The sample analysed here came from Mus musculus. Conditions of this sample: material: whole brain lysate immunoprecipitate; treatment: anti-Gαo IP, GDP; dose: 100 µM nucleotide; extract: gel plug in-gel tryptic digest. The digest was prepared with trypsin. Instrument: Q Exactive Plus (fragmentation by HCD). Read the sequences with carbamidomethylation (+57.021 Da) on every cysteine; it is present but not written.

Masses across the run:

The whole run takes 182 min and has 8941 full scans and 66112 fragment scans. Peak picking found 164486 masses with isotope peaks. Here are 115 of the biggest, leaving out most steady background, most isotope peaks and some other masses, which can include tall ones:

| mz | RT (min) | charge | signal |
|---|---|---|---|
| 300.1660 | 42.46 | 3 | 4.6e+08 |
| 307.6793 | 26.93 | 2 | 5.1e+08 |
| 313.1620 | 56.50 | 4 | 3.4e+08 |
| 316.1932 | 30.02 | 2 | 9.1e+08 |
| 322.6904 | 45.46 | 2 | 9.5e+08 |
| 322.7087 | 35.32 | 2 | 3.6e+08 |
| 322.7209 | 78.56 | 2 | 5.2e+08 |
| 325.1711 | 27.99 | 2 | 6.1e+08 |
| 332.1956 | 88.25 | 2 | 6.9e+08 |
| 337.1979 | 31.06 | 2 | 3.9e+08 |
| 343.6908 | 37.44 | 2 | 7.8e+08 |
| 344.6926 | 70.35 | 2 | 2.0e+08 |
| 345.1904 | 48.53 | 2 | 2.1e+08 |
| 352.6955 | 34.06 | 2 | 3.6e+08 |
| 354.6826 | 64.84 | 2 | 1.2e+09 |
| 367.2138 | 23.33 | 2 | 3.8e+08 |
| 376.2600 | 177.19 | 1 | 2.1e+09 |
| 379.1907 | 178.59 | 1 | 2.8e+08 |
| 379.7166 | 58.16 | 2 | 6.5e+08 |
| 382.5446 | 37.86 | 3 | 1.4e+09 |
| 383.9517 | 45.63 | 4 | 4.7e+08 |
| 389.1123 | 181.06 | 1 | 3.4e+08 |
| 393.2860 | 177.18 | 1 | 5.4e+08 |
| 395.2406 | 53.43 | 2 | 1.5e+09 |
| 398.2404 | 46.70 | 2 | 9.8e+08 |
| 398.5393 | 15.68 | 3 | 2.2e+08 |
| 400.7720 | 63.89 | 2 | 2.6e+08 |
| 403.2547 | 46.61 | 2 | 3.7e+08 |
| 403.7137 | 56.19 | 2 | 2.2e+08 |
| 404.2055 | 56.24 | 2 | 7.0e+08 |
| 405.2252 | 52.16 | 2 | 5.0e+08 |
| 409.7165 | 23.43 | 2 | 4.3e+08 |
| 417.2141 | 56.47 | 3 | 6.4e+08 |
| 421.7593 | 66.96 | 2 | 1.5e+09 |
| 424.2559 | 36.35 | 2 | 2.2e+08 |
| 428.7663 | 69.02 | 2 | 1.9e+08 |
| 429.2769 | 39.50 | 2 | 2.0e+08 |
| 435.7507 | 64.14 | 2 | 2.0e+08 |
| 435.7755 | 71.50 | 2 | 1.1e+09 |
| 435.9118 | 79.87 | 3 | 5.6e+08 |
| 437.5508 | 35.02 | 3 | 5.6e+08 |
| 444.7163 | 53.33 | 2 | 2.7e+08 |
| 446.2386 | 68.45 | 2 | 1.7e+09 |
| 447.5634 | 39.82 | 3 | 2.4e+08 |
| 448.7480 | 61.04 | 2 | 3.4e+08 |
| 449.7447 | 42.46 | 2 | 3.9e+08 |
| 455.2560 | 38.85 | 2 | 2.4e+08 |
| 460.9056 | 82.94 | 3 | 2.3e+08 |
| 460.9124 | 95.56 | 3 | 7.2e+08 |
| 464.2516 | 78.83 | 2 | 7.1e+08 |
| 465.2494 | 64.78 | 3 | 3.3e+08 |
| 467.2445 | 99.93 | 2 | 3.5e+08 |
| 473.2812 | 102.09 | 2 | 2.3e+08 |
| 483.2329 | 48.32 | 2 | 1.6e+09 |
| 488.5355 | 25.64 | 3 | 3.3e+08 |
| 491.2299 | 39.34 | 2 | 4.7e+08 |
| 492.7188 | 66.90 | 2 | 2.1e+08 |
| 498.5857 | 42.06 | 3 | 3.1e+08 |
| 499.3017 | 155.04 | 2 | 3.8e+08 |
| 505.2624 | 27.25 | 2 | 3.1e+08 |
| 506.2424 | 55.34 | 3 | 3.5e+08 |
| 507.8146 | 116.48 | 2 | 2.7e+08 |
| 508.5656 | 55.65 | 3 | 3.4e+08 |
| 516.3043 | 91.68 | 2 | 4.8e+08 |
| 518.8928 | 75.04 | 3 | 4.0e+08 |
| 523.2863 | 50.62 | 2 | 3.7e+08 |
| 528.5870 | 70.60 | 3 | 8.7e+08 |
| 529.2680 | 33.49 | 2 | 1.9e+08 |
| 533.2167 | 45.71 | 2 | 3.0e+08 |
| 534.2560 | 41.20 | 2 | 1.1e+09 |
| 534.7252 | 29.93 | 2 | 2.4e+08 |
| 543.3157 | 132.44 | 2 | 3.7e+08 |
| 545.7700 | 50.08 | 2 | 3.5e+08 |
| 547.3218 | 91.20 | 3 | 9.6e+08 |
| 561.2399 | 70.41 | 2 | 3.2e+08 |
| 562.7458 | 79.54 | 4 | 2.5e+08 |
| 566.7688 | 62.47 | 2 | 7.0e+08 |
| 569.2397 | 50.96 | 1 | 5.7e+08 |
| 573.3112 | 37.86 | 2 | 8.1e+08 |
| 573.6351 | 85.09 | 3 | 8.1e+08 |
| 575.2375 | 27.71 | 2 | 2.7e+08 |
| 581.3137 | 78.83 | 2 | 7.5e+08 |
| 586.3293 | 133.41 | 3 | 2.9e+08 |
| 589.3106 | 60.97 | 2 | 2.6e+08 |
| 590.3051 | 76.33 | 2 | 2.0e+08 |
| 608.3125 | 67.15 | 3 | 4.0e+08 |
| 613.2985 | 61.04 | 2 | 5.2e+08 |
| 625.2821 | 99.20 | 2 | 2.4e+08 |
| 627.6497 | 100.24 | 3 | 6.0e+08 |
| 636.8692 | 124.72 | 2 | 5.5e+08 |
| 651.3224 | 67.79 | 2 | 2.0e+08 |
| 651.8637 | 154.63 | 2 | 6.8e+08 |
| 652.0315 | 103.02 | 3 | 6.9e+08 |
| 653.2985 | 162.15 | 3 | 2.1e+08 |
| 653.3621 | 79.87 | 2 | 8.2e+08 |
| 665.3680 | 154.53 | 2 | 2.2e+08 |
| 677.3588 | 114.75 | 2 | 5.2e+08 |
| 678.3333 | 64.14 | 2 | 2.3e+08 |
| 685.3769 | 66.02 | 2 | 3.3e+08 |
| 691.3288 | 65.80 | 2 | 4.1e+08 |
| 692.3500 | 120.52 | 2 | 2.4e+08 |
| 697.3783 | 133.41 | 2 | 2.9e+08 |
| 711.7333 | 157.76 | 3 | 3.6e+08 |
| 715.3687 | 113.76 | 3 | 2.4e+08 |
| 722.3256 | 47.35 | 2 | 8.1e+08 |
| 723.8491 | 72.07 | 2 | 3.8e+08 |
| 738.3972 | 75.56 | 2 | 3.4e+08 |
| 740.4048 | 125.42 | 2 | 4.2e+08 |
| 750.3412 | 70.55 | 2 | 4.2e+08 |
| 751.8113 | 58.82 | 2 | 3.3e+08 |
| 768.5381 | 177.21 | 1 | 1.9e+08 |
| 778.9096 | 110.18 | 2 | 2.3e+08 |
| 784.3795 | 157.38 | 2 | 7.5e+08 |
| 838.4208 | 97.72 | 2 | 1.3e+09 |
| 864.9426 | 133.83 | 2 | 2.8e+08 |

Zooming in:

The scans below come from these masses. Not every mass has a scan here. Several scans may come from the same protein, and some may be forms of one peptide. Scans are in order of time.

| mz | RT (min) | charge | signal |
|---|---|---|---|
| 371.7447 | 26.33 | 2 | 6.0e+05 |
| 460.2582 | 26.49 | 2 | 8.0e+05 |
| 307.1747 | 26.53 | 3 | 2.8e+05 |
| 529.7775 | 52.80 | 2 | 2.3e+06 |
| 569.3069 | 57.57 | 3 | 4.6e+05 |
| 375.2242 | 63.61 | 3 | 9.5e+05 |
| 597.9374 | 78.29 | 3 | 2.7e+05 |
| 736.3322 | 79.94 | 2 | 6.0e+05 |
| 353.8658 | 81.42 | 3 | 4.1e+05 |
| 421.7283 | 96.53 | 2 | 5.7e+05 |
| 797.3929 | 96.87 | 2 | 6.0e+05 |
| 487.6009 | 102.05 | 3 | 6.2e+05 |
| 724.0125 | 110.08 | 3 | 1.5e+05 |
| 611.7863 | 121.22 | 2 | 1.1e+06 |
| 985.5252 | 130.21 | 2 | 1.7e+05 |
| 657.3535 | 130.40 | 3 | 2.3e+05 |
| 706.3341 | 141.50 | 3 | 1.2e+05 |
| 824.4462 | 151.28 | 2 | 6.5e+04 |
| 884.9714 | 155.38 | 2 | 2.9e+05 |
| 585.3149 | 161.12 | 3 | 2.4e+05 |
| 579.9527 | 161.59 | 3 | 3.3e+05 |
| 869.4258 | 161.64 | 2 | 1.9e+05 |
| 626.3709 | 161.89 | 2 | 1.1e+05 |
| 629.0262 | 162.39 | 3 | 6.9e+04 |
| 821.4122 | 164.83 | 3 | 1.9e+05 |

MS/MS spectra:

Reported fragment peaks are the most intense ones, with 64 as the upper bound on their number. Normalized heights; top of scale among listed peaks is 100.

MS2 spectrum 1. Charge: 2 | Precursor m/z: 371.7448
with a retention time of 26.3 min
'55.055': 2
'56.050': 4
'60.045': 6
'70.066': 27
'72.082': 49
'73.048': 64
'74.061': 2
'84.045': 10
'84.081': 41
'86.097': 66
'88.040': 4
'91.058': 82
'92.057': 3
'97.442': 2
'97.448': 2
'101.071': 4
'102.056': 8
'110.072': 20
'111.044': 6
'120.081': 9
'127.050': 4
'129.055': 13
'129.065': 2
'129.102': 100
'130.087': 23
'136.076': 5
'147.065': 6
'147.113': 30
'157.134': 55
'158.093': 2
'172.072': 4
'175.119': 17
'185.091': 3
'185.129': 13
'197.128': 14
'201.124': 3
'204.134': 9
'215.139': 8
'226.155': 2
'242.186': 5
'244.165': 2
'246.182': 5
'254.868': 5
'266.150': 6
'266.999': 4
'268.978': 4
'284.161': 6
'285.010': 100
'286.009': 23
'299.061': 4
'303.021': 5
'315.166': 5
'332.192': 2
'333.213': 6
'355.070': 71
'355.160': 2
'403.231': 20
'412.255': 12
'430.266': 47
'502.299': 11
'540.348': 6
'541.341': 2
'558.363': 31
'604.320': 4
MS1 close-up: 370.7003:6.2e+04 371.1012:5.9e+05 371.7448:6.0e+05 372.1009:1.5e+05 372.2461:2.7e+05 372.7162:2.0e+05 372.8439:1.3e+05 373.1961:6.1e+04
Candidate: ALKPSVK (0.98)
Protein: Serine racemase (Srr, Q9QZX7)
Ions assigned:
imm(S): 60.05
imm(P): 70.07
imm(V): 72.08
imm(K-NH3): 84.08
imm(L/I): 86.10
y1-H2O: 129.10
y1-NH3: 130.09
y1: 147.11
a2: 157.13
b2: 185.13
b4-NH3++: 197.13
y2: 246.18
internal-PSV-H2O: 266.15
internal-PSV: 284.16
y3: 333.21
y4-H2O: 412.26
y4: 430.27
y5-H2O: 540.35
y5: 558.36

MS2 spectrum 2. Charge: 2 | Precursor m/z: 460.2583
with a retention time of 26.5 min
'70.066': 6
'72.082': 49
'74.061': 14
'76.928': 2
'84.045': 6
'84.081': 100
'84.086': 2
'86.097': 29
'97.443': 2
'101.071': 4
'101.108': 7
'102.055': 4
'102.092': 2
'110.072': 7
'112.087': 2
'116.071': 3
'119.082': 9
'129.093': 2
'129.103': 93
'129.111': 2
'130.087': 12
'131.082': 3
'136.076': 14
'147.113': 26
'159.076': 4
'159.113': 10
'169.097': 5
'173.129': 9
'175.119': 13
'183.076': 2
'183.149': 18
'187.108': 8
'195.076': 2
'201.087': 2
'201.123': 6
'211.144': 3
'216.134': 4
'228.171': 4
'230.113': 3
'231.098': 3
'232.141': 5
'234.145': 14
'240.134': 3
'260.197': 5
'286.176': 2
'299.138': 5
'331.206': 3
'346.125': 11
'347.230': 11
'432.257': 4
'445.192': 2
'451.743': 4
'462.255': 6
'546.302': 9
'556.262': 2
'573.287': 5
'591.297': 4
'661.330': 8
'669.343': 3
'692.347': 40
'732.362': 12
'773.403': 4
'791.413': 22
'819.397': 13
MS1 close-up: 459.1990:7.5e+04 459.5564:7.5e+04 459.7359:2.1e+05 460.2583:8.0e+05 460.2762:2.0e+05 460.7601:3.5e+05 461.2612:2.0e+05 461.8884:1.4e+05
Candidate: KVTEDLSK (0.99)
Protein: Serine/threonine-protein kinase mTOR (Mtor, Q9JLN9)
Ions assigned:
imm(V): 72.08
imm(T): 74.06
imm(E-H2O): 84.05
imm(K-NH3): 84.08
imm(L/I): 86.10
a1: 101.11
imm(E): 102.06
y1-H2O: 129.10
y1-NH3: 130.09
y1: 147.11
b2-NH3: 211.14
y2-H2O: 216.13
b2: 228.17
y2: 234.15
internal-TED: 346.13
y3: 347.23
internal-VTED: 445.19
precursor-NH3++: 451.74
y4: 462.26
b5-NH3: 556.26
b5: 573.29
y5: 591.30
b6-NH3: 669.34
y6: 692.35
b7: 773.40
y7: 791.41

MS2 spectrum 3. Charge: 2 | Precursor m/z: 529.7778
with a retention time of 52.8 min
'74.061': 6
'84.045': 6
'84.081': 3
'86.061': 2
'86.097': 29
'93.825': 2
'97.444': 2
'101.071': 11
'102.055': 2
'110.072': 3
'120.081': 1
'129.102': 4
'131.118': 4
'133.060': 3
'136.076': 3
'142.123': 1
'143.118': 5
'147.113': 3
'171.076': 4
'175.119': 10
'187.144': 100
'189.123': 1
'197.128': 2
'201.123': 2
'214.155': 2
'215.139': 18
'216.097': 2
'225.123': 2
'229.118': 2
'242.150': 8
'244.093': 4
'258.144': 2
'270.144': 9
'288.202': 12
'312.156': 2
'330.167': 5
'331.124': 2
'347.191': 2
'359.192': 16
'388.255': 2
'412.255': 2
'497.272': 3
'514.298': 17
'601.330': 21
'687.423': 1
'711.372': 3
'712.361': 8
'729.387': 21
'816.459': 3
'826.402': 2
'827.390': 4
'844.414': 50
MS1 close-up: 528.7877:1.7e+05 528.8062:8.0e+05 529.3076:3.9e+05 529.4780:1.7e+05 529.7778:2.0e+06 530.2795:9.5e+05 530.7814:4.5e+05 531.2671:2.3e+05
Candidate: TLDQSPELR (0.99)
Protein: Serine/threonine-protein kinase mTOR (Mtor, Q9JLN9)
Ions assigned:
a1: 74.06
imm(E-H2O): 84.05
imm(L/I): 86.10
imm(Q): 101.07
imm(E): 102.06
y1: 175.12
a2: 187.14
b2-H2O: 197.13
internal-LD-CO: 201.12
b2: 215.14
internal-QS: 216.10
internal-LD: 229.12
internal-DQ: 244.09
y2: 288.20
b3-H2O: 312.16
b3: 330.17
internal-DQS: 331.12
y4-NH3: 497.27
y4: 514.30
y5: 601.33
y6-H2O: 711.37
y6-NH3: 712.36
y6: 729.39
y7-H2O: 826.40
y7-NH3: 827.39
y7: 844.41

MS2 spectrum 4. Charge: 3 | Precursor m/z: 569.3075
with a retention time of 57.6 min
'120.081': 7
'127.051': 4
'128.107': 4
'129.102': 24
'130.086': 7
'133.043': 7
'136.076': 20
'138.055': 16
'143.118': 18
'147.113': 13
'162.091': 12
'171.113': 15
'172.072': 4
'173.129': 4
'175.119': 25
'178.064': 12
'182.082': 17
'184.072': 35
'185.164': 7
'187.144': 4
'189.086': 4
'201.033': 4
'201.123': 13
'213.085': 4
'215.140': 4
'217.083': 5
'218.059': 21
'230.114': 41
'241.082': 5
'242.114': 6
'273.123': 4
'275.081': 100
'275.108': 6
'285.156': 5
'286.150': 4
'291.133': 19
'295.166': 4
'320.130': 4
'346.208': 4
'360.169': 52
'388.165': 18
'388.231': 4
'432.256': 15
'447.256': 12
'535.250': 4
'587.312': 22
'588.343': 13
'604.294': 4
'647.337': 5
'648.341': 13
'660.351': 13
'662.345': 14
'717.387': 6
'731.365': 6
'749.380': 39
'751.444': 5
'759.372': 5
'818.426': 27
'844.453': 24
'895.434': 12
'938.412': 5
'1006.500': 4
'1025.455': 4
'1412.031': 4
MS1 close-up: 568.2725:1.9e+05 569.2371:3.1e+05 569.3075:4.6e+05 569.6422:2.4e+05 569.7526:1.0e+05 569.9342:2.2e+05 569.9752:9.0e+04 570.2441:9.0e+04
Candidate: KGNVSTISGLSSQTAGAK (0.90)
Protein: Neurobeachin (Nbea, Q9EPN1)
Ions assigned:
y1-H2O: 129.10
y1-NH3: 130.09
y1: 147.11
y2-NH3: 201.12
b6-H2O++: 285.16
y4: 346.21
y5: 447.26
b6: 587.31
y7: 662.35
y8-H2O: 731.37
y8: 749.38
b9: 844.45

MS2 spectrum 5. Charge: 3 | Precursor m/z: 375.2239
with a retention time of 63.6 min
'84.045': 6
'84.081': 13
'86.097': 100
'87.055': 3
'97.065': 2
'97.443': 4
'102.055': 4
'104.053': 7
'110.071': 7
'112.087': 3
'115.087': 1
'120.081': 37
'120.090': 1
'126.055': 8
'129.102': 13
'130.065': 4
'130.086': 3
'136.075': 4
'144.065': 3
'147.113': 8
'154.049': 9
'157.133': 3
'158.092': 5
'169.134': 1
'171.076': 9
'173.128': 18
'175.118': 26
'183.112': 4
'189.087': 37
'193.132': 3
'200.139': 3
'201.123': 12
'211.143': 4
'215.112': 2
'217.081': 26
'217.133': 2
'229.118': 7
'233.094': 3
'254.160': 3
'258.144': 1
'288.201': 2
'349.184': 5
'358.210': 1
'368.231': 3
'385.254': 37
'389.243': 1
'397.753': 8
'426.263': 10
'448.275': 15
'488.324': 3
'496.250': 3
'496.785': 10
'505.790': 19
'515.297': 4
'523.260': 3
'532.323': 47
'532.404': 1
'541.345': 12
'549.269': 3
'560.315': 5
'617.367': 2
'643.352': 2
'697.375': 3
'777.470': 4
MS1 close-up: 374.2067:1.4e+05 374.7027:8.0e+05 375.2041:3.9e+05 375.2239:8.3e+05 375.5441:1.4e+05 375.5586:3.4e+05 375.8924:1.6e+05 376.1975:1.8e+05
Candidate: IDTPRPLVGR (0.99)
Protein: Serine/threonine-protein kinase mTOR (Mtor, Q9JLN9)
Ions assigned:
imm(L/I): 86.10
imm(R-NH3): 112.09
y1-NH3: 158.09
y1: 175.12
a2: 201.12
y2-NH3: 215.11
b2: 229.12
y7-NH3++: 389.24
y7++: 397.75
y8++: 448.28
y9-H2O++: 496.79
y9++: 505.79
y5: 541.35
y7-NH3: 777.47

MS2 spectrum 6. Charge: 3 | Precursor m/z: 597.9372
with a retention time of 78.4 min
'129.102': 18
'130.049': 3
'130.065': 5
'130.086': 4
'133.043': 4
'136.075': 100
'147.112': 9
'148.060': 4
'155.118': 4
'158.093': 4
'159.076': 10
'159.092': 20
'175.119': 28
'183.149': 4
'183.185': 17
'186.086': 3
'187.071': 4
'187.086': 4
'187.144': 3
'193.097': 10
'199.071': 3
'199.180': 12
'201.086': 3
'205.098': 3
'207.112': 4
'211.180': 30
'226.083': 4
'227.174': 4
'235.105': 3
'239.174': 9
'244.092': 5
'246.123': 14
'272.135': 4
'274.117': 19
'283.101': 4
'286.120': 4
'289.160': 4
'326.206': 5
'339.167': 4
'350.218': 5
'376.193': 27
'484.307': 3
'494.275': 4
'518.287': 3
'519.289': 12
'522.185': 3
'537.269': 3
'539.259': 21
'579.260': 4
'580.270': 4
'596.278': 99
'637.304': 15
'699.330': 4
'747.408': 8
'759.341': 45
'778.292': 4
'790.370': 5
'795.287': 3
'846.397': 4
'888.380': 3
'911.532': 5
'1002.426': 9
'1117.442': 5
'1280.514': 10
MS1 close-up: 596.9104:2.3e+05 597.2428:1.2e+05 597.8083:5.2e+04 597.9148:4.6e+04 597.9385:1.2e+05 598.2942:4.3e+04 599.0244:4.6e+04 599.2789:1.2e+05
Candidate: (+42.01)-LVAWYDNEYGYSNR (0.80)
Protein: Glyceraldehyde-3-phosphate dehydrogenase, testis-specific (Gapdhs, Q64467), if the peptide is right
Ions assigned:
imm(Y): 136.08
y1-NH3: 158.09
imm(W): 159.09
y1: 175.12
internal-NE-H2O: 226.08
a2: 227.17
internal-NE: 244.09
y2-NH3: 272.14
y2: 289.16
b3: 326.21
y3: 376.19
b4-H2O: 494.28
internal-YDNE: 522.19
y4: 539.26
y5: 596.28
y6: 759.34
b6: 790.37
y7: 888.38
y8: 1002.43
y9: 1117.44
y10: 1280.51

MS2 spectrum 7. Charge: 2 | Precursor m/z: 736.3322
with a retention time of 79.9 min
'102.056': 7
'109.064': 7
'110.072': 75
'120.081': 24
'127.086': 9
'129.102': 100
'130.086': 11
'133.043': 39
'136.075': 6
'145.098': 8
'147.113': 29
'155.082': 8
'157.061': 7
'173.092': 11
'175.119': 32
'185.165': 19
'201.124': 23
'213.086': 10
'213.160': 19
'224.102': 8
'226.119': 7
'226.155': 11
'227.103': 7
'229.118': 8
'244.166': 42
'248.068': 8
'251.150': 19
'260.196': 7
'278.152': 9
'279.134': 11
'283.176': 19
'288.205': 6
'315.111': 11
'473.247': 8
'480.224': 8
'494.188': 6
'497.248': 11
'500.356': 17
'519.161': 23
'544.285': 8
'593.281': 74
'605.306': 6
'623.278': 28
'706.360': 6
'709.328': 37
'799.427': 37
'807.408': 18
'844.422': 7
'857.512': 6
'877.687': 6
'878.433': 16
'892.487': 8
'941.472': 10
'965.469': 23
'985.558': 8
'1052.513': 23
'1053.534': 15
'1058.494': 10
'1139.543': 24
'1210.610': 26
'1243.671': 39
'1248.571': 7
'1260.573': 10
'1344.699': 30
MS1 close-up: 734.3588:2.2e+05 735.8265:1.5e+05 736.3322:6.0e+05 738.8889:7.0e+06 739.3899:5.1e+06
Candidate: ATCSSSATLPSMMK (0.99)
Protein: Neutral amino acid transporter A (Slc1a4, O35874)
Ions assigned:
y1-H2O: 129.10
y1-NH3: 130.09
imm(C(cam)): 133.04
a2: 145.10
y1: 147.11
b2-H2O: 155.08
b2: 173.09
y2: 278.15
b3-H2O: 315.11
y5: 593.28
y6: 706.36
y7: 807.41
y8: 878.43
y9: 965.47
y10: 1052.51
y11: 1139.54

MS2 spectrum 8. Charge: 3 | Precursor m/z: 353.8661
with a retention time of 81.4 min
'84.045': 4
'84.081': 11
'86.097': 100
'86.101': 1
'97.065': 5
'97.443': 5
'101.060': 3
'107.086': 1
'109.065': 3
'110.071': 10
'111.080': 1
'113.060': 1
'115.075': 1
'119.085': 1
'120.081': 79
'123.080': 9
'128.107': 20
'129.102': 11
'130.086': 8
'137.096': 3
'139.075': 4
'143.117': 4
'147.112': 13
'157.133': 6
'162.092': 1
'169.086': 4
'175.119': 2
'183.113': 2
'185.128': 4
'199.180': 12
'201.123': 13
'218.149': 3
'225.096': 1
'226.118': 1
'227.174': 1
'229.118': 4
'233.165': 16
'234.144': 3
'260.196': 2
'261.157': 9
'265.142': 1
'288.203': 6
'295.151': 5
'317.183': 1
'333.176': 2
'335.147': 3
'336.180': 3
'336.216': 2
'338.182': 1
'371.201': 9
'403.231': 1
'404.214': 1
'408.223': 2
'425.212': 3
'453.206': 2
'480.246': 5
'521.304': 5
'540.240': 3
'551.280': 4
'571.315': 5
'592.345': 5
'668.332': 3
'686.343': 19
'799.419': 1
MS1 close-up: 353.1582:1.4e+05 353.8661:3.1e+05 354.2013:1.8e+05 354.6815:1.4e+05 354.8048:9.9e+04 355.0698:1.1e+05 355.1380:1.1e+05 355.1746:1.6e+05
Candidate: FLIDSIHSK (0.99)
Protein: Ran-binding protein 6 (Ranbp6, Q8BIV3)
Ions assigned:
imm(K-NH3): 84.08
imm(L/I): 86.10
y2-NH3++: 109.07
imm(H): 110.07
imm(F): 120.08
y1-H2O: 129.10
y1-NH3: 130.09
y1: 147.11
internal-SI-H2O: 183.11
internal-LI-CO: 199.18
internal-SI: 201.12
internal-HS: 225.10
internal-LI: 227.17
internal-ID: 229.12
a2: 233.17
y2: 234.14
b2: 261.16
internal-SIH: 338.18
y3: 371.20
internal-SIHS: 425.21
internal-DSIH: 453.21
y5: 571.32
y6-H2O: 668.33
y6: 686.34
y7: 799.42

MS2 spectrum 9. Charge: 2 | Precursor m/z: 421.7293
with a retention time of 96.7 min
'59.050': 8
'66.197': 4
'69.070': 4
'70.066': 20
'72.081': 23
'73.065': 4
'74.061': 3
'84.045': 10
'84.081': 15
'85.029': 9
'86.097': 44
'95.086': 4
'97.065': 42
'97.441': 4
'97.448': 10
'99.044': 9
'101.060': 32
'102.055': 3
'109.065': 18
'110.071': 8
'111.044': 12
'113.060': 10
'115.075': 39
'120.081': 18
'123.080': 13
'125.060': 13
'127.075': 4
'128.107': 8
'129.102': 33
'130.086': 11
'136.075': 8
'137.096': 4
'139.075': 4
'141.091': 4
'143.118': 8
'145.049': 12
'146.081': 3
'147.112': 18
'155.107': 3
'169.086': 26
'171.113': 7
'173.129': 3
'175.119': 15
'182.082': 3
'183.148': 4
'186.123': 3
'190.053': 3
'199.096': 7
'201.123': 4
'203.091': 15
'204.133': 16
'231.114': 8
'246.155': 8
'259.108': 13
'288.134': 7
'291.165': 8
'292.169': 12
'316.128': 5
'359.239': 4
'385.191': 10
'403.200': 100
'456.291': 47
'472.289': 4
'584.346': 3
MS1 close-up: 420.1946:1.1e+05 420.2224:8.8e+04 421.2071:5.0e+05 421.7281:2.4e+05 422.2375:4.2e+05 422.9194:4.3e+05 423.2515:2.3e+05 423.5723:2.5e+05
Candidate: (-17.03)-QFGAPLAR (0.99)
Protein: Isobutyryl-CoA dehydrogenase, mitochondrial (Acad8, Q9D7B6)
Ions assigned:
imm(P): 70.07
a1: 84.05
imm(L/I): 86.10
imm(F): 120.08
y1: 175.12
a2: 231.11
y2: 246.16
b2: 259.11
a3: 288.13
b3: 316.13
y3: 359.24
y4: 456.29
y6: 584.35

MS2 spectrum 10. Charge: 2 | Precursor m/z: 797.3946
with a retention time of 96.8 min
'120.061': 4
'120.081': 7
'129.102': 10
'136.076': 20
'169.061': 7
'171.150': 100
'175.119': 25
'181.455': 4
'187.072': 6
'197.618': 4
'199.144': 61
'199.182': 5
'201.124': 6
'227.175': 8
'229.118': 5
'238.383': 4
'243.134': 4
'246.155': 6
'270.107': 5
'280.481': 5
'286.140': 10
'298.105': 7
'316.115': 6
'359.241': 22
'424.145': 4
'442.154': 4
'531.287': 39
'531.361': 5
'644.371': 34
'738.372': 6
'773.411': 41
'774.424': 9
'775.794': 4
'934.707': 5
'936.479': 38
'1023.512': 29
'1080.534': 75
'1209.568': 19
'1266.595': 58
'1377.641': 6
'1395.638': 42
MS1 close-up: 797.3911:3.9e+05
Candidate: VVEGEGSYELGDLAR (0.99)
Protein: Phospholipid phosphatase-related protein type 3 (Plppr3, Q7TPB0)
Ions assigned:
imm(Y): 136.08
internal-EG-H2O: 169.06
a2: 171.15
y1: 175.12
internal-EG: 187.07
b2: 199.14
internal-VE-CO: 201.12
internal-VE: 229.12
internal-EL: 243.13
y2: 246.16
internal-VEG: 286.14
internal-EGE-H2O: 298.11
internal-EGE: 316.12
y3: 359.24
y5: 531.29
y6: 644.37
y7: 773.41
y8: 936.48
y9: 1023.51
y10: 1080.53
y11: 1209.57
y12: 1266.60
y13-H2O: 1377.64
y13: 1395.64

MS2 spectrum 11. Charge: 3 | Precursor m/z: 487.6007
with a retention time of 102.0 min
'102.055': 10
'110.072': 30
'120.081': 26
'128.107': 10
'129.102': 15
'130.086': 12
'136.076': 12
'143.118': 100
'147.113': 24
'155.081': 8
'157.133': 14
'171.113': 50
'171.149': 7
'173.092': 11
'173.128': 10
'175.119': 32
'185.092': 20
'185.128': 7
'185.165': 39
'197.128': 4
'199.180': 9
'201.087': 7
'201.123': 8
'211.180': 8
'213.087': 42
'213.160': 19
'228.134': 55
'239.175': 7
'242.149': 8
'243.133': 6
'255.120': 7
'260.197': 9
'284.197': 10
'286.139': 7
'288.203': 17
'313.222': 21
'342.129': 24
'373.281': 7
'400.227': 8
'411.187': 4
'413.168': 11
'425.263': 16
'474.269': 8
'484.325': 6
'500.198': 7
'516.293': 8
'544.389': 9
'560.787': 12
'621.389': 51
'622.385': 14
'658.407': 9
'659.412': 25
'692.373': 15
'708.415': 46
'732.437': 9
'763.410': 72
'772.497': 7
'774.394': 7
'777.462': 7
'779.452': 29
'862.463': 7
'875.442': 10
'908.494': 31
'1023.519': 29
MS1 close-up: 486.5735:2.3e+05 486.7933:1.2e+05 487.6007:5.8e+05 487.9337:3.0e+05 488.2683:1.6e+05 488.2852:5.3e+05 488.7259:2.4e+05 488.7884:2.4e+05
Candidate: GLGLPDEASPVHLR (0.99)
Protein: Phospholipid phosphatase-related protein type 3 (Plppr3, Q7TPB0)
Ions assigned:
imm(E): 102.06
imm(H): 110.07
a2: 143.12
b2: 171.11
internal-EA-CO: 173.09
y1: 175.12
internal-SP: 185.09
internal-PV: 197.13
internal-EA: 201.09
internal-PD: 213.09
b3: 228.13
internal-LGL: 284.20
y2: 288.20
internal-PDE: 342.13
internal-PDEA: 413.17
y3: 425.26
internal-PDEAS: 500.20
y10++: 560.79
y5: 621.39
y6: 708.42
y7: 779.45
y8: 908.49
y9: 1023.52

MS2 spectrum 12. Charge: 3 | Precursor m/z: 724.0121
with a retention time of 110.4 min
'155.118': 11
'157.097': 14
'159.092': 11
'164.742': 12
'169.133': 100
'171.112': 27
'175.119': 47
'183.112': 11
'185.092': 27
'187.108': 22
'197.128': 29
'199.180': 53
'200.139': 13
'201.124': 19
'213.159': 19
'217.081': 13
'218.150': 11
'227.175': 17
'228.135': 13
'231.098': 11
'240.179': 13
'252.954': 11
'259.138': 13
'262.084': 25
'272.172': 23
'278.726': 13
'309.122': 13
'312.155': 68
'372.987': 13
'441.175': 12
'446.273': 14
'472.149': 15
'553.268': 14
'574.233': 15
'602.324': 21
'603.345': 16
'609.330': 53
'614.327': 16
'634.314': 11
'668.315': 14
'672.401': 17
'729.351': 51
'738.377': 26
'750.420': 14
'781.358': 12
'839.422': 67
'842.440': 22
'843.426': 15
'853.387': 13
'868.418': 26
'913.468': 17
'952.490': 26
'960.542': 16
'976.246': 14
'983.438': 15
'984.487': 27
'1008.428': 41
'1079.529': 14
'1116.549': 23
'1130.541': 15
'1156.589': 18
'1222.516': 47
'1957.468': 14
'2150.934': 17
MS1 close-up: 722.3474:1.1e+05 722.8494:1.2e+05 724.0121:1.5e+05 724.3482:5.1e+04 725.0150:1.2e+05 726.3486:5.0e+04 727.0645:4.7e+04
Candidate: (+26.02)-VADPDHDHTGFLTEYVATR (0.40)
Protein: Mitogen-activated protein kinase 1 (Mapk1, P63085), if the peptide is right
Ions assigned:
a2: 169.13
y1: 175.12
b2: 197.13
y2-NH3: 259.14
b3: 312.16
y4: 446.27
y5: 609.33
y6: 738.38
b14++: 781.36
y7: 839.42
y10: 1156.59

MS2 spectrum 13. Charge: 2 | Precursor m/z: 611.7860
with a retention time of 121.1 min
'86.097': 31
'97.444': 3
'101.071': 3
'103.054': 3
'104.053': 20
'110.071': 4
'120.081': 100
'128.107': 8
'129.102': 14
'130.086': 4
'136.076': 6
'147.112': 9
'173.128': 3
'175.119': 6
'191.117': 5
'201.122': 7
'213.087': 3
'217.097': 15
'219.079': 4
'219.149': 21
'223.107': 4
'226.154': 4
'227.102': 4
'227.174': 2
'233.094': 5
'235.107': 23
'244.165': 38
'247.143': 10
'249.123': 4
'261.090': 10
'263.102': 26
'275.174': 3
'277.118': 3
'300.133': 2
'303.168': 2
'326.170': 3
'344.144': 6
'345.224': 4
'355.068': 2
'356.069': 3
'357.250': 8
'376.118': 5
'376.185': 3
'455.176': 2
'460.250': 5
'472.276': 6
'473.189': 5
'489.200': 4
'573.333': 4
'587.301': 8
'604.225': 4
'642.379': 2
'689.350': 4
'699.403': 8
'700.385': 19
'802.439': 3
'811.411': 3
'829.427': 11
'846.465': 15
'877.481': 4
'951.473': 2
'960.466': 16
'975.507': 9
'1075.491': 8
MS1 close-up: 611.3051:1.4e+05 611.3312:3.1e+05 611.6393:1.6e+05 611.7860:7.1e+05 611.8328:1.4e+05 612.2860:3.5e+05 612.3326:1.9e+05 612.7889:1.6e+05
Candidate: FDMELDDLPK (0.99)
Protein: Mitogen-activated protein kinase 1 (Mapk1, P63085) (or a close relative)
Ions assigned:
imm(L/I): 86.10
imm(M): 104.05
imm(F): 120.08
y1-H2O: 129.10
y1-NH3: 130.09
y1: 147.11
y2-H2O: 226.15
internal-ME-CO: 233.09
a2: 235.11
y2: 244.17
internal-ME: 261.09
b2: 263.10
internal-DLP: 326.17
internal-LDD: 344.14
y3: 357.25
internal-DME: 376.12
y4: 472.28
internal-ELDD: 473.19
internal-DMEL: 489.20
y5: 587.30
y6: 700.39
y7-H2O: 811.41
y7: 829.43
y8: 960.47
y9: 1075.49

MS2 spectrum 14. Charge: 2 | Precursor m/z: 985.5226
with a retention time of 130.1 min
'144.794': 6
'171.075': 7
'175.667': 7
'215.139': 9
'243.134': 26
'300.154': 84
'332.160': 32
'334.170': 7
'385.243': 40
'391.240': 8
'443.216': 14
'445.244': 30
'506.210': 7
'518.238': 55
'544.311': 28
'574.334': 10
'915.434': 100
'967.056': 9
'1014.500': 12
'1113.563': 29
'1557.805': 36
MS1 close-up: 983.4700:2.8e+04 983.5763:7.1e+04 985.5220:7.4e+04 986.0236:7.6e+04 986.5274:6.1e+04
Candidate: LEGIPAYIVVPQTAPNCK (0.90)
Protein: Serine racemase (Srr, Q9QZX7)
Ions assigned:
a2: 215.14
b2: 243.13
b3: 300.15
internal-PAY: 332.16
internal-IPAY: 445.24
y4: 518.24
internal-PAYIV: 544.31
y8: 915.43
y9: 1014.50
y10: 1113.56
y14: 1557.81

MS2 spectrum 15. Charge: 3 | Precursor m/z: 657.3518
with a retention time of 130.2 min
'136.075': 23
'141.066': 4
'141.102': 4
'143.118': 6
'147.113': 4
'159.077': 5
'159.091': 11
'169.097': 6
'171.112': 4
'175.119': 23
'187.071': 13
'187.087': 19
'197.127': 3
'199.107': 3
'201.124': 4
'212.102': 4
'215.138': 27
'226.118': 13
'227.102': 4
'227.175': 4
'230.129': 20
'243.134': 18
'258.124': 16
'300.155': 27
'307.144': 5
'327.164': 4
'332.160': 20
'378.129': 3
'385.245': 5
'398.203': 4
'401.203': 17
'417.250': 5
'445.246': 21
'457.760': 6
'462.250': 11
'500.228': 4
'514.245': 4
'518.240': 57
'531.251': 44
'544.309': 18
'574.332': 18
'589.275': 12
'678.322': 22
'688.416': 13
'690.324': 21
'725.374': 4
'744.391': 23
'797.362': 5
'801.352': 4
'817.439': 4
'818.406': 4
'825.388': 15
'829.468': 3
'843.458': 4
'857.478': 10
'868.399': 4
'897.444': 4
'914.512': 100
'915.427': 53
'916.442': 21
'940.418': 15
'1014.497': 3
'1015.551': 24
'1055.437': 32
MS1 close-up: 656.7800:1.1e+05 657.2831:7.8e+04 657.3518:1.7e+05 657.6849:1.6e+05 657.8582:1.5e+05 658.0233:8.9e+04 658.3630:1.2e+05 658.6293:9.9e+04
The same neutral mass as scan 14, in a different charge state and at about the same time. The peaks in common include that scan's b2, b3, y4, y8 and y9.
Candidate: LEGIPAYIVVPQTAPNCK (0.99)
Protein: Serine racemase (Srr, Q9QZX7)
Ions assigned:
imm(Y): 136.08
y1: 147.11
a2: 215.14
b2: 243.13
b3: 300.16
y2: 307.14
internal-PQT: 327.16
internal-PAY: 332.16
internal-PQTA: 398.20
internal-IPAY: 445.25
y4-H2O: 500.23
y4: 518.24
internal-PAYIV: 544.31
y5: 589.28
y6: 690.32
b7: 744.39
y7-NH3: 801.35
b8: 857.48
y8: 915.43
y9: 1014.50

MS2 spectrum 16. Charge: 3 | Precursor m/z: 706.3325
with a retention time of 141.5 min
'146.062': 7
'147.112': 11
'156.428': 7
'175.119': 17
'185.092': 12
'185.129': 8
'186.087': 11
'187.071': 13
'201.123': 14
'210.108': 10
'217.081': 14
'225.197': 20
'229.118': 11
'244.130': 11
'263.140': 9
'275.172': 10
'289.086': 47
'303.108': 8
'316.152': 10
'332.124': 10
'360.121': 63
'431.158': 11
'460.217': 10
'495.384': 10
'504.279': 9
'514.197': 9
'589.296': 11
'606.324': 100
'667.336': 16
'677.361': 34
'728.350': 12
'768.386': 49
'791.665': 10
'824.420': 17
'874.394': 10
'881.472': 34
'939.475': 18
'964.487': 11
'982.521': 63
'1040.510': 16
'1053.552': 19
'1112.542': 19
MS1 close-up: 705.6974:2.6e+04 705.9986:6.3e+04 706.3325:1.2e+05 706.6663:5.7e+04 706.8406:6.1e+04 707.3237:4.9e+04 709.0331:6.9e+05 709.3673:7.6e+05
Candidate: AAACTTLGQMATDFAPSFQK via the M+1 peak (0.90)
Protein: Ran-binding protein 6 (Ranbp6, Q8BIV3)
Ions assigned:
y1: 147.11
y2: 275.17
internal-PSFQ: 460.22
y5-NH3: 589.30
y5: 606.32
y6: 677.36
b8-H2O: 728.35
y7: 824.42
b9: 874.39
y8: 939.48
y9: 1040.51

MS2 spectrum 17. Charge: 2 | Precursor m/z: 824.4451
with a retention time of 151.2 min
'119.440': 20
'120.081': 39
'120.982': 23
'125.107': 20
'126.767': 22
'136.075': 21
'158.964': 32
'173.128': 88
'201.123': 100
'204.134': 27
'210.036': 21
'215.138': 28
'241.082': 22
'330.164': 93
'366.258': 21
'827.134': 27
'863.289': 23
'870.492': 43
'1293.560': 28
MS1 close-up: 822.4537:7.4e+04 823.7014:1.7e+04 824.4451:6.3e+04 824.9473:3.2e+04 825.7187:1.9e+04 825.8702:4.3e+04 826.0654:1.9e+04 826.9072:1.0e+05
Candidate: SLEVTFTPVIEDIGK (0.75)
Protein: Vascular cell adhesion protein 1 (Vcam1, P29533), if the peptide is right
Ions assigned:
imm(F): 120.08
a2: 173.13
b2: 201.12
y2: 204.13
b3: 330.16
y8: 870.49

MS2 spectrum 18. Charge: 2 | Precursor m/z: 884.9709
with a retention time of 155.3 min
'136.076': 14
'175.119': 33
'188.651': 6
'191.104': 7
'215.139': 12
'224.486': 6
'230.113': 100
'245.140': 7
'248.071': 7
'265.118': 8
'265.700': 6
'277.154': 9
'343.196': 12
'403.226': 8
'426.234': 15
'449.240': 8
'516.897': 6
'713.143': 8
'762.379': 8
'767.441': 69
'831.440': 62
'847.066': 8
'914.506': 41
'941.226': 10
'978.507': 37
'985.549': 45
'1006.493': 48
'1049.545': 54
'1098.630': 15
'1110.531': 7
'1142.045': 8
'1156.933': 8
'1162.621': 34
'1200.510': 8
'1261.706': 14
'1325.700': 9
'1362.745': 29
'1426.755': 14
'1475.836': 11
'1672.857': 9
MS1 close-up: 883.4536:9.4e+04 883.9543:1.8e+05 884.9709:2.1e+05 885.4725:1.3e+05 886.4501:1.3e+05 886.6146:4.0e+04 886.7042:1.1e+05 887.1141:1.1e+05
Candidate: TQITYLAFPGEM(+15.99)LLR (0.99)
Protein: Neutral amino acid transporter A (Slc1a4, O35874)
Ions assigned:
imm(Y): 136.08
y1: 175.12
internal-IT: 215.14
b2: 230.11
internal-TY: 265.12
internal-YL: 277.15
b3: 343.20
b4-H2O: 426.23
internal-TYLA: 449.24
y7-CH4SO: 767.44
y7: 831.44
y8-CH4SO: 914.51
y8: 978.51
y9-CH4SO: 985.55
y9: 1049.55
y10-CH4SO: 1098.63
y10: 1162.62
y11: 1325.70
y12-CH4SO: 1362.75

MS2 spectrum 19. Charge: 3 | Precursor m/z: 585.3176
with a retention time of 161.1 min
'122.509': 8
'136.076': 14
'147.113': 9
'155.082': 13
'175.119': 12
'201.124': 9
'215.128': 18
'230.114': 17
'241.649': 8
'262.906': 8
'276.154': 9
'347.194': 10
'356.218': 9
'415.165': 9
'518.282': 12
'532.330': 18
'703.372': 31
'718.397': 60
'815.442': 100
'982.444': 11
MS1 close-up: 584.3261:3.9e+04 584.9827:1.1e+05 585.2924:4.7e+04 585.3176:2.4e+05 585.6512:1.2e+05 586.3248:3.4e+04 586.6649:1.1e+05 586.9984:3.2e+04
Candidate: TQITYLAFPGEMLLR via the M+1 peak (0.90)
Protein: Neutral amino acid transporter A (Slc1a4, O35874)
Ions assigned:
imm(Y): 136.08
internal-PG: 155.08
y1: 175.12
b2: 230.11
internal-PGEM: 415.17
y4: 532.33
b6-NH3: 703.37
y6: 718.40
y7: 815.44

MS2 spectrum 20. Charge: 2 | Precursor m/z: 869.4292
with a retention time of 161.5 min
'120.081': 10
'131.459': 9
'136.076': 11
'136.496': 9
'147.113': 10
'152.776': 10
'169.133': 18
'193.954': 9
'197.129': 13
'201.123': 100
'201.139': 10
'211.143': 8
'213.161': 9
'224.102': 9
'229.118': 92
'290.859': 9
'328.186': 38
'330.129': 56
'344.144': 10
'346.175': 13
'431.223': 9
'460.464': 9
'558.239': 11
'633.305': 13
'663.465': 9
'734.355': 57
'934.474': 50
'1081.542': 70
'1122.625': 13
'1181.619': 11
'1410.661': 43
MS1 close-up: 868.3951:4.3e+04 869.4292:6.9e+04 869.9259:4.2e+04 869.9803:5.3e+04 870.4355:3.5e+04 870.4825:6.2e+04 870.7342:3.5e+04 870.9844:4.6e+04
Candidate: DLVDDVFTVTEDEIK (0.99)
Protein: Serine racemase (Srr, Q9QZX7)
Ions assigned:
imm(F): 120.08
y1: 147.11
a2: 201.12
internal-LV: 213.16
b2: 229.12
b3: 328.19
internal-VDD: 330.13
b5: 558.24
y5: 633.31
y6: 734.36
y8: 934.47
y9: 1081.54
y12: 1410.66

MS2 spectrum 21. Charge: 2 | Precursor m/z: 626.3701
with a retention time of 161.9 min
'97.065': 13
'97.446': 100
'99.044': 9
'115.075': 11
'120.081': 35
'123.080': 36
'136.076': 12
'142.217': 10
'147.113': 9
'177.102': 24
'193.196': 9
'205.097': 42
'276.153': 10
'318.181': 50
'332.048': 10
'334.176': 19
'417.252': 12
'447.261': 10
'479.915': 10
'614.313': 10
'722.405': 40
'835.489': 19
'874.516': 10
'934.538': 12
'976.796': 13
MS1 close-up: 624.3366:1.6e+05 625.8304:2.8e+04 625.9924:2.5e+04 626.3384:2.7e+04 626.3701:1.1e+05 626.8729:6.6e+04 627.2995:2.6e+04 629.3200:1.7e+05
Candidate: GFLVIGYLLEK (0.99)
Protein: Neurobeachin (Nbea, Q9EPN1)
Ions assigned:
imm(F): 120.08
imm(Y): 136.08
y1: 147.11
a2: 177.10
b2: 205.10
y2: 276.15
b3: 318.18
internal-IGY: 334.18
b4: 417.25
internal-IGYL: 447.26
y6: 722.41
y7: 835.49

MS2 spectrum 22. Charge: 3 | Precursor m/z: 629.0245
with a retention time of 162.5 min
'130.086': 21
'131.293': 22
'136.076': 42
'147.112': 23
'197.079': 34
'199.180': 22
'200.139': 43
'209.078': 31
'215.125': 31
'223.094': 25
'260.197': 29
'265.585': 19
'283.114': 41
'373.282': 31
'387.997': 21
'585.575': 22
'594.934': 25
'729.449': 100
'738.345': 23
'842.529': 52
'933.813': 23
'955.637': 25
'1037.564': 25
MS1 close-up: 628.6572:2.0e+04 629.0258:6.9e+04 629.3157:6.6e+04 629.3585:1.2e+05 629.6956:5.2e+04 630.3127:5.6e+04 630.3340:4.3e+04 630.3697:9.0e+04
Candidate: NLQTSTEVGLIEQVLLK (0.90)
Protein: Neurobeachin (Nbea, Q9EPN1)
Ions assigned:
y1-NH3: 130.09
y1: 147.11
a2: 200.14
y2: 260.20
y3: 373.28
y6: 729.45
y7: 842.53
y8: 955.64

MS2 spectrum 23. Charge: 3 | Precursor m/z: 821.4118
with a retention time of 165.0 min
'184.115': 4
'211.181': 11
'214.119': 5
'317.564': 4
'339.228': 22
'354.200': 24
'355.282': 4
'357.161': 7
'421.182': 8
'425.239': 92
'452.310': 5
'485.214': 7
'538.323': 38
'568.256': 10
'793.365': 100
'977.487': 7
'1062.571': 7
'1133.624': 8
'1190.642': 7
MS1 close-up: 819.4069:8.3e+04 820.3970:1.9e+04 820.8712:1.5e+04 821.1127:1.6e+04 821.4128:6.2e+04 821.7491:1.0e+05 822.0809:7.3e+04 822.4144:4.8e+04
Candidate: no confident match

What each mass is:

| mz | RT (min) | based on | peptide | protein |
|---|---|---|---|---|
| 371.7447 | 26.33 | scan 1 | ALKPSVK | Srr |
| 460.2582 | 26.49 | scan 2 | KVTEDLSK | Mtor |
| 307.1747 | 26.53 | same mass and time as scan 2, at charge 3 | KVTEDLSK | Mtor |
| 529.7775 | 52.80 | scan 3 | TLDQSPELR | Mtor |
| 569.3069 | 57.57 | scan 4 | KGNVSTISGLSSQTAGAK | Nbea |
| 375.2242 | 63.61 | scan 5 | IDTPRPLVGR | Mtor |
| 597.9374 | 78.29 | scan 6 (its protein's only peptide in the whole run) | (+42.01)-LVAWYDNEYGYSNR (uncertain) | Gapdhs, if the peptide is right (rests on one peptide) |
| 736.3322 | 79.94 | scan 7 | ATCSSSATLPSMMK | Slc1a4 |
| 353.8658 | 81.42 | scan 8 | FLIDSIHSK | Ranbp6 |
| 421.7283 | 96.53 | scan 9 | (-17.03)-QFGAPLAR | Acad8 |
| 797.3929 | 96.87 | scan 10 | VVEGEGSYELGDLAR | Plppr3 |
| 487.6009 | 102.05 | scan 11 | GLGLPDEASPVHLR | Plppr3 |
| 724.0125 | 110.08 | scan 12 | (+26.02)-VADPDHDHTGFLTEYVATR (only a guess) | Mapk1, if the peptide is right |
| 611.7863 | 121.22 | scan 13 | FDMELDDLPK | Mapk1 (or a close relative) |
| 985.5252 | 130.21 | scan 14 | LEGIPAYIVVPQTAPNCK | Srr |
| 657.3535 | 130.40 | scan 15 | LEGIPAYIVVPQTAPNCK | Srr |
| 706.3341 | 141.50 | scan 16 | AAACTTLGQMATDFAPSFQK via the M+1 peak | Ranbp6 |
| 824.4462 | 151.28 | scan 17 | SLEVTFTPVIEDIGK (uncertain) | Vcam1, if the peptide is right |
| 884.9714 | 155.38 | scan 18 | TQITYLAFPGEM(+15.99)LLR | Slc1a4 |
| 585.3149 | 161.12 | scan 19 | TQITYLAFPGEMLLR via the M+1 peak | Slc1a4 |
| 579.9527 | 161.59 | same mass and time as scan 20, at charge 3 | DLVDDVFTVTEDEIK | Srr |
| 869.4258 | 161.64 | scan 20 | DLVDDVFTVTEDEIK | Srr |
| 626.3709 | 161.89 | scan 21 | GFLVIGYLLEK | Nbea |
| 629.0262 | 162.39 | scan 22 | NLQTSTEVGLIEQVLLK | Nbea |
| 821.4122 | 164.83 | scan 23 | unknown | - |

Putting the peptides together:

- Scans 1, 14, 15 and 20: 3 peptides of Serine racemase (Srr, Q9QZX7). These scans cover residues 97-114, 199-205 and 254-268 of its 339 residues.
- Scans 2, 3 and 5: 3 peptides of Serine/threonine-protein kinase mTOR (Mtor, Q9JLN9). These scans cover residues 1162-1170, 1868-1875 and 1946-1955 of its 2549 residues.
- Scans 4, 21 and 22: 3 peptides of Neurobeachin (Nbea, Q9EPN1). These scans cover residues 140-156, 540-550 and 968-985 of its 2936 residues.
- Scans 7, 18 and 19: 2 peptides of Neutral amino acid transporter A (Slc1a4, O35874). These scans cover residues 70-84 and 341-354 of its 532 residues.
- Scans 8 and 16: 2 peptides of Ran-binding protein 6 (Ranbp6, Q8BIV3). These scans cover residues 143-151 and 425-444 of its 1105 residues.
- Scans 10 and 11: 2 peptides of Phospholipid phosphatase-related protein type 3 (Plppr3, Q7TPB0). These scans cover residues 418-431 and 612-626 of its 716 residues.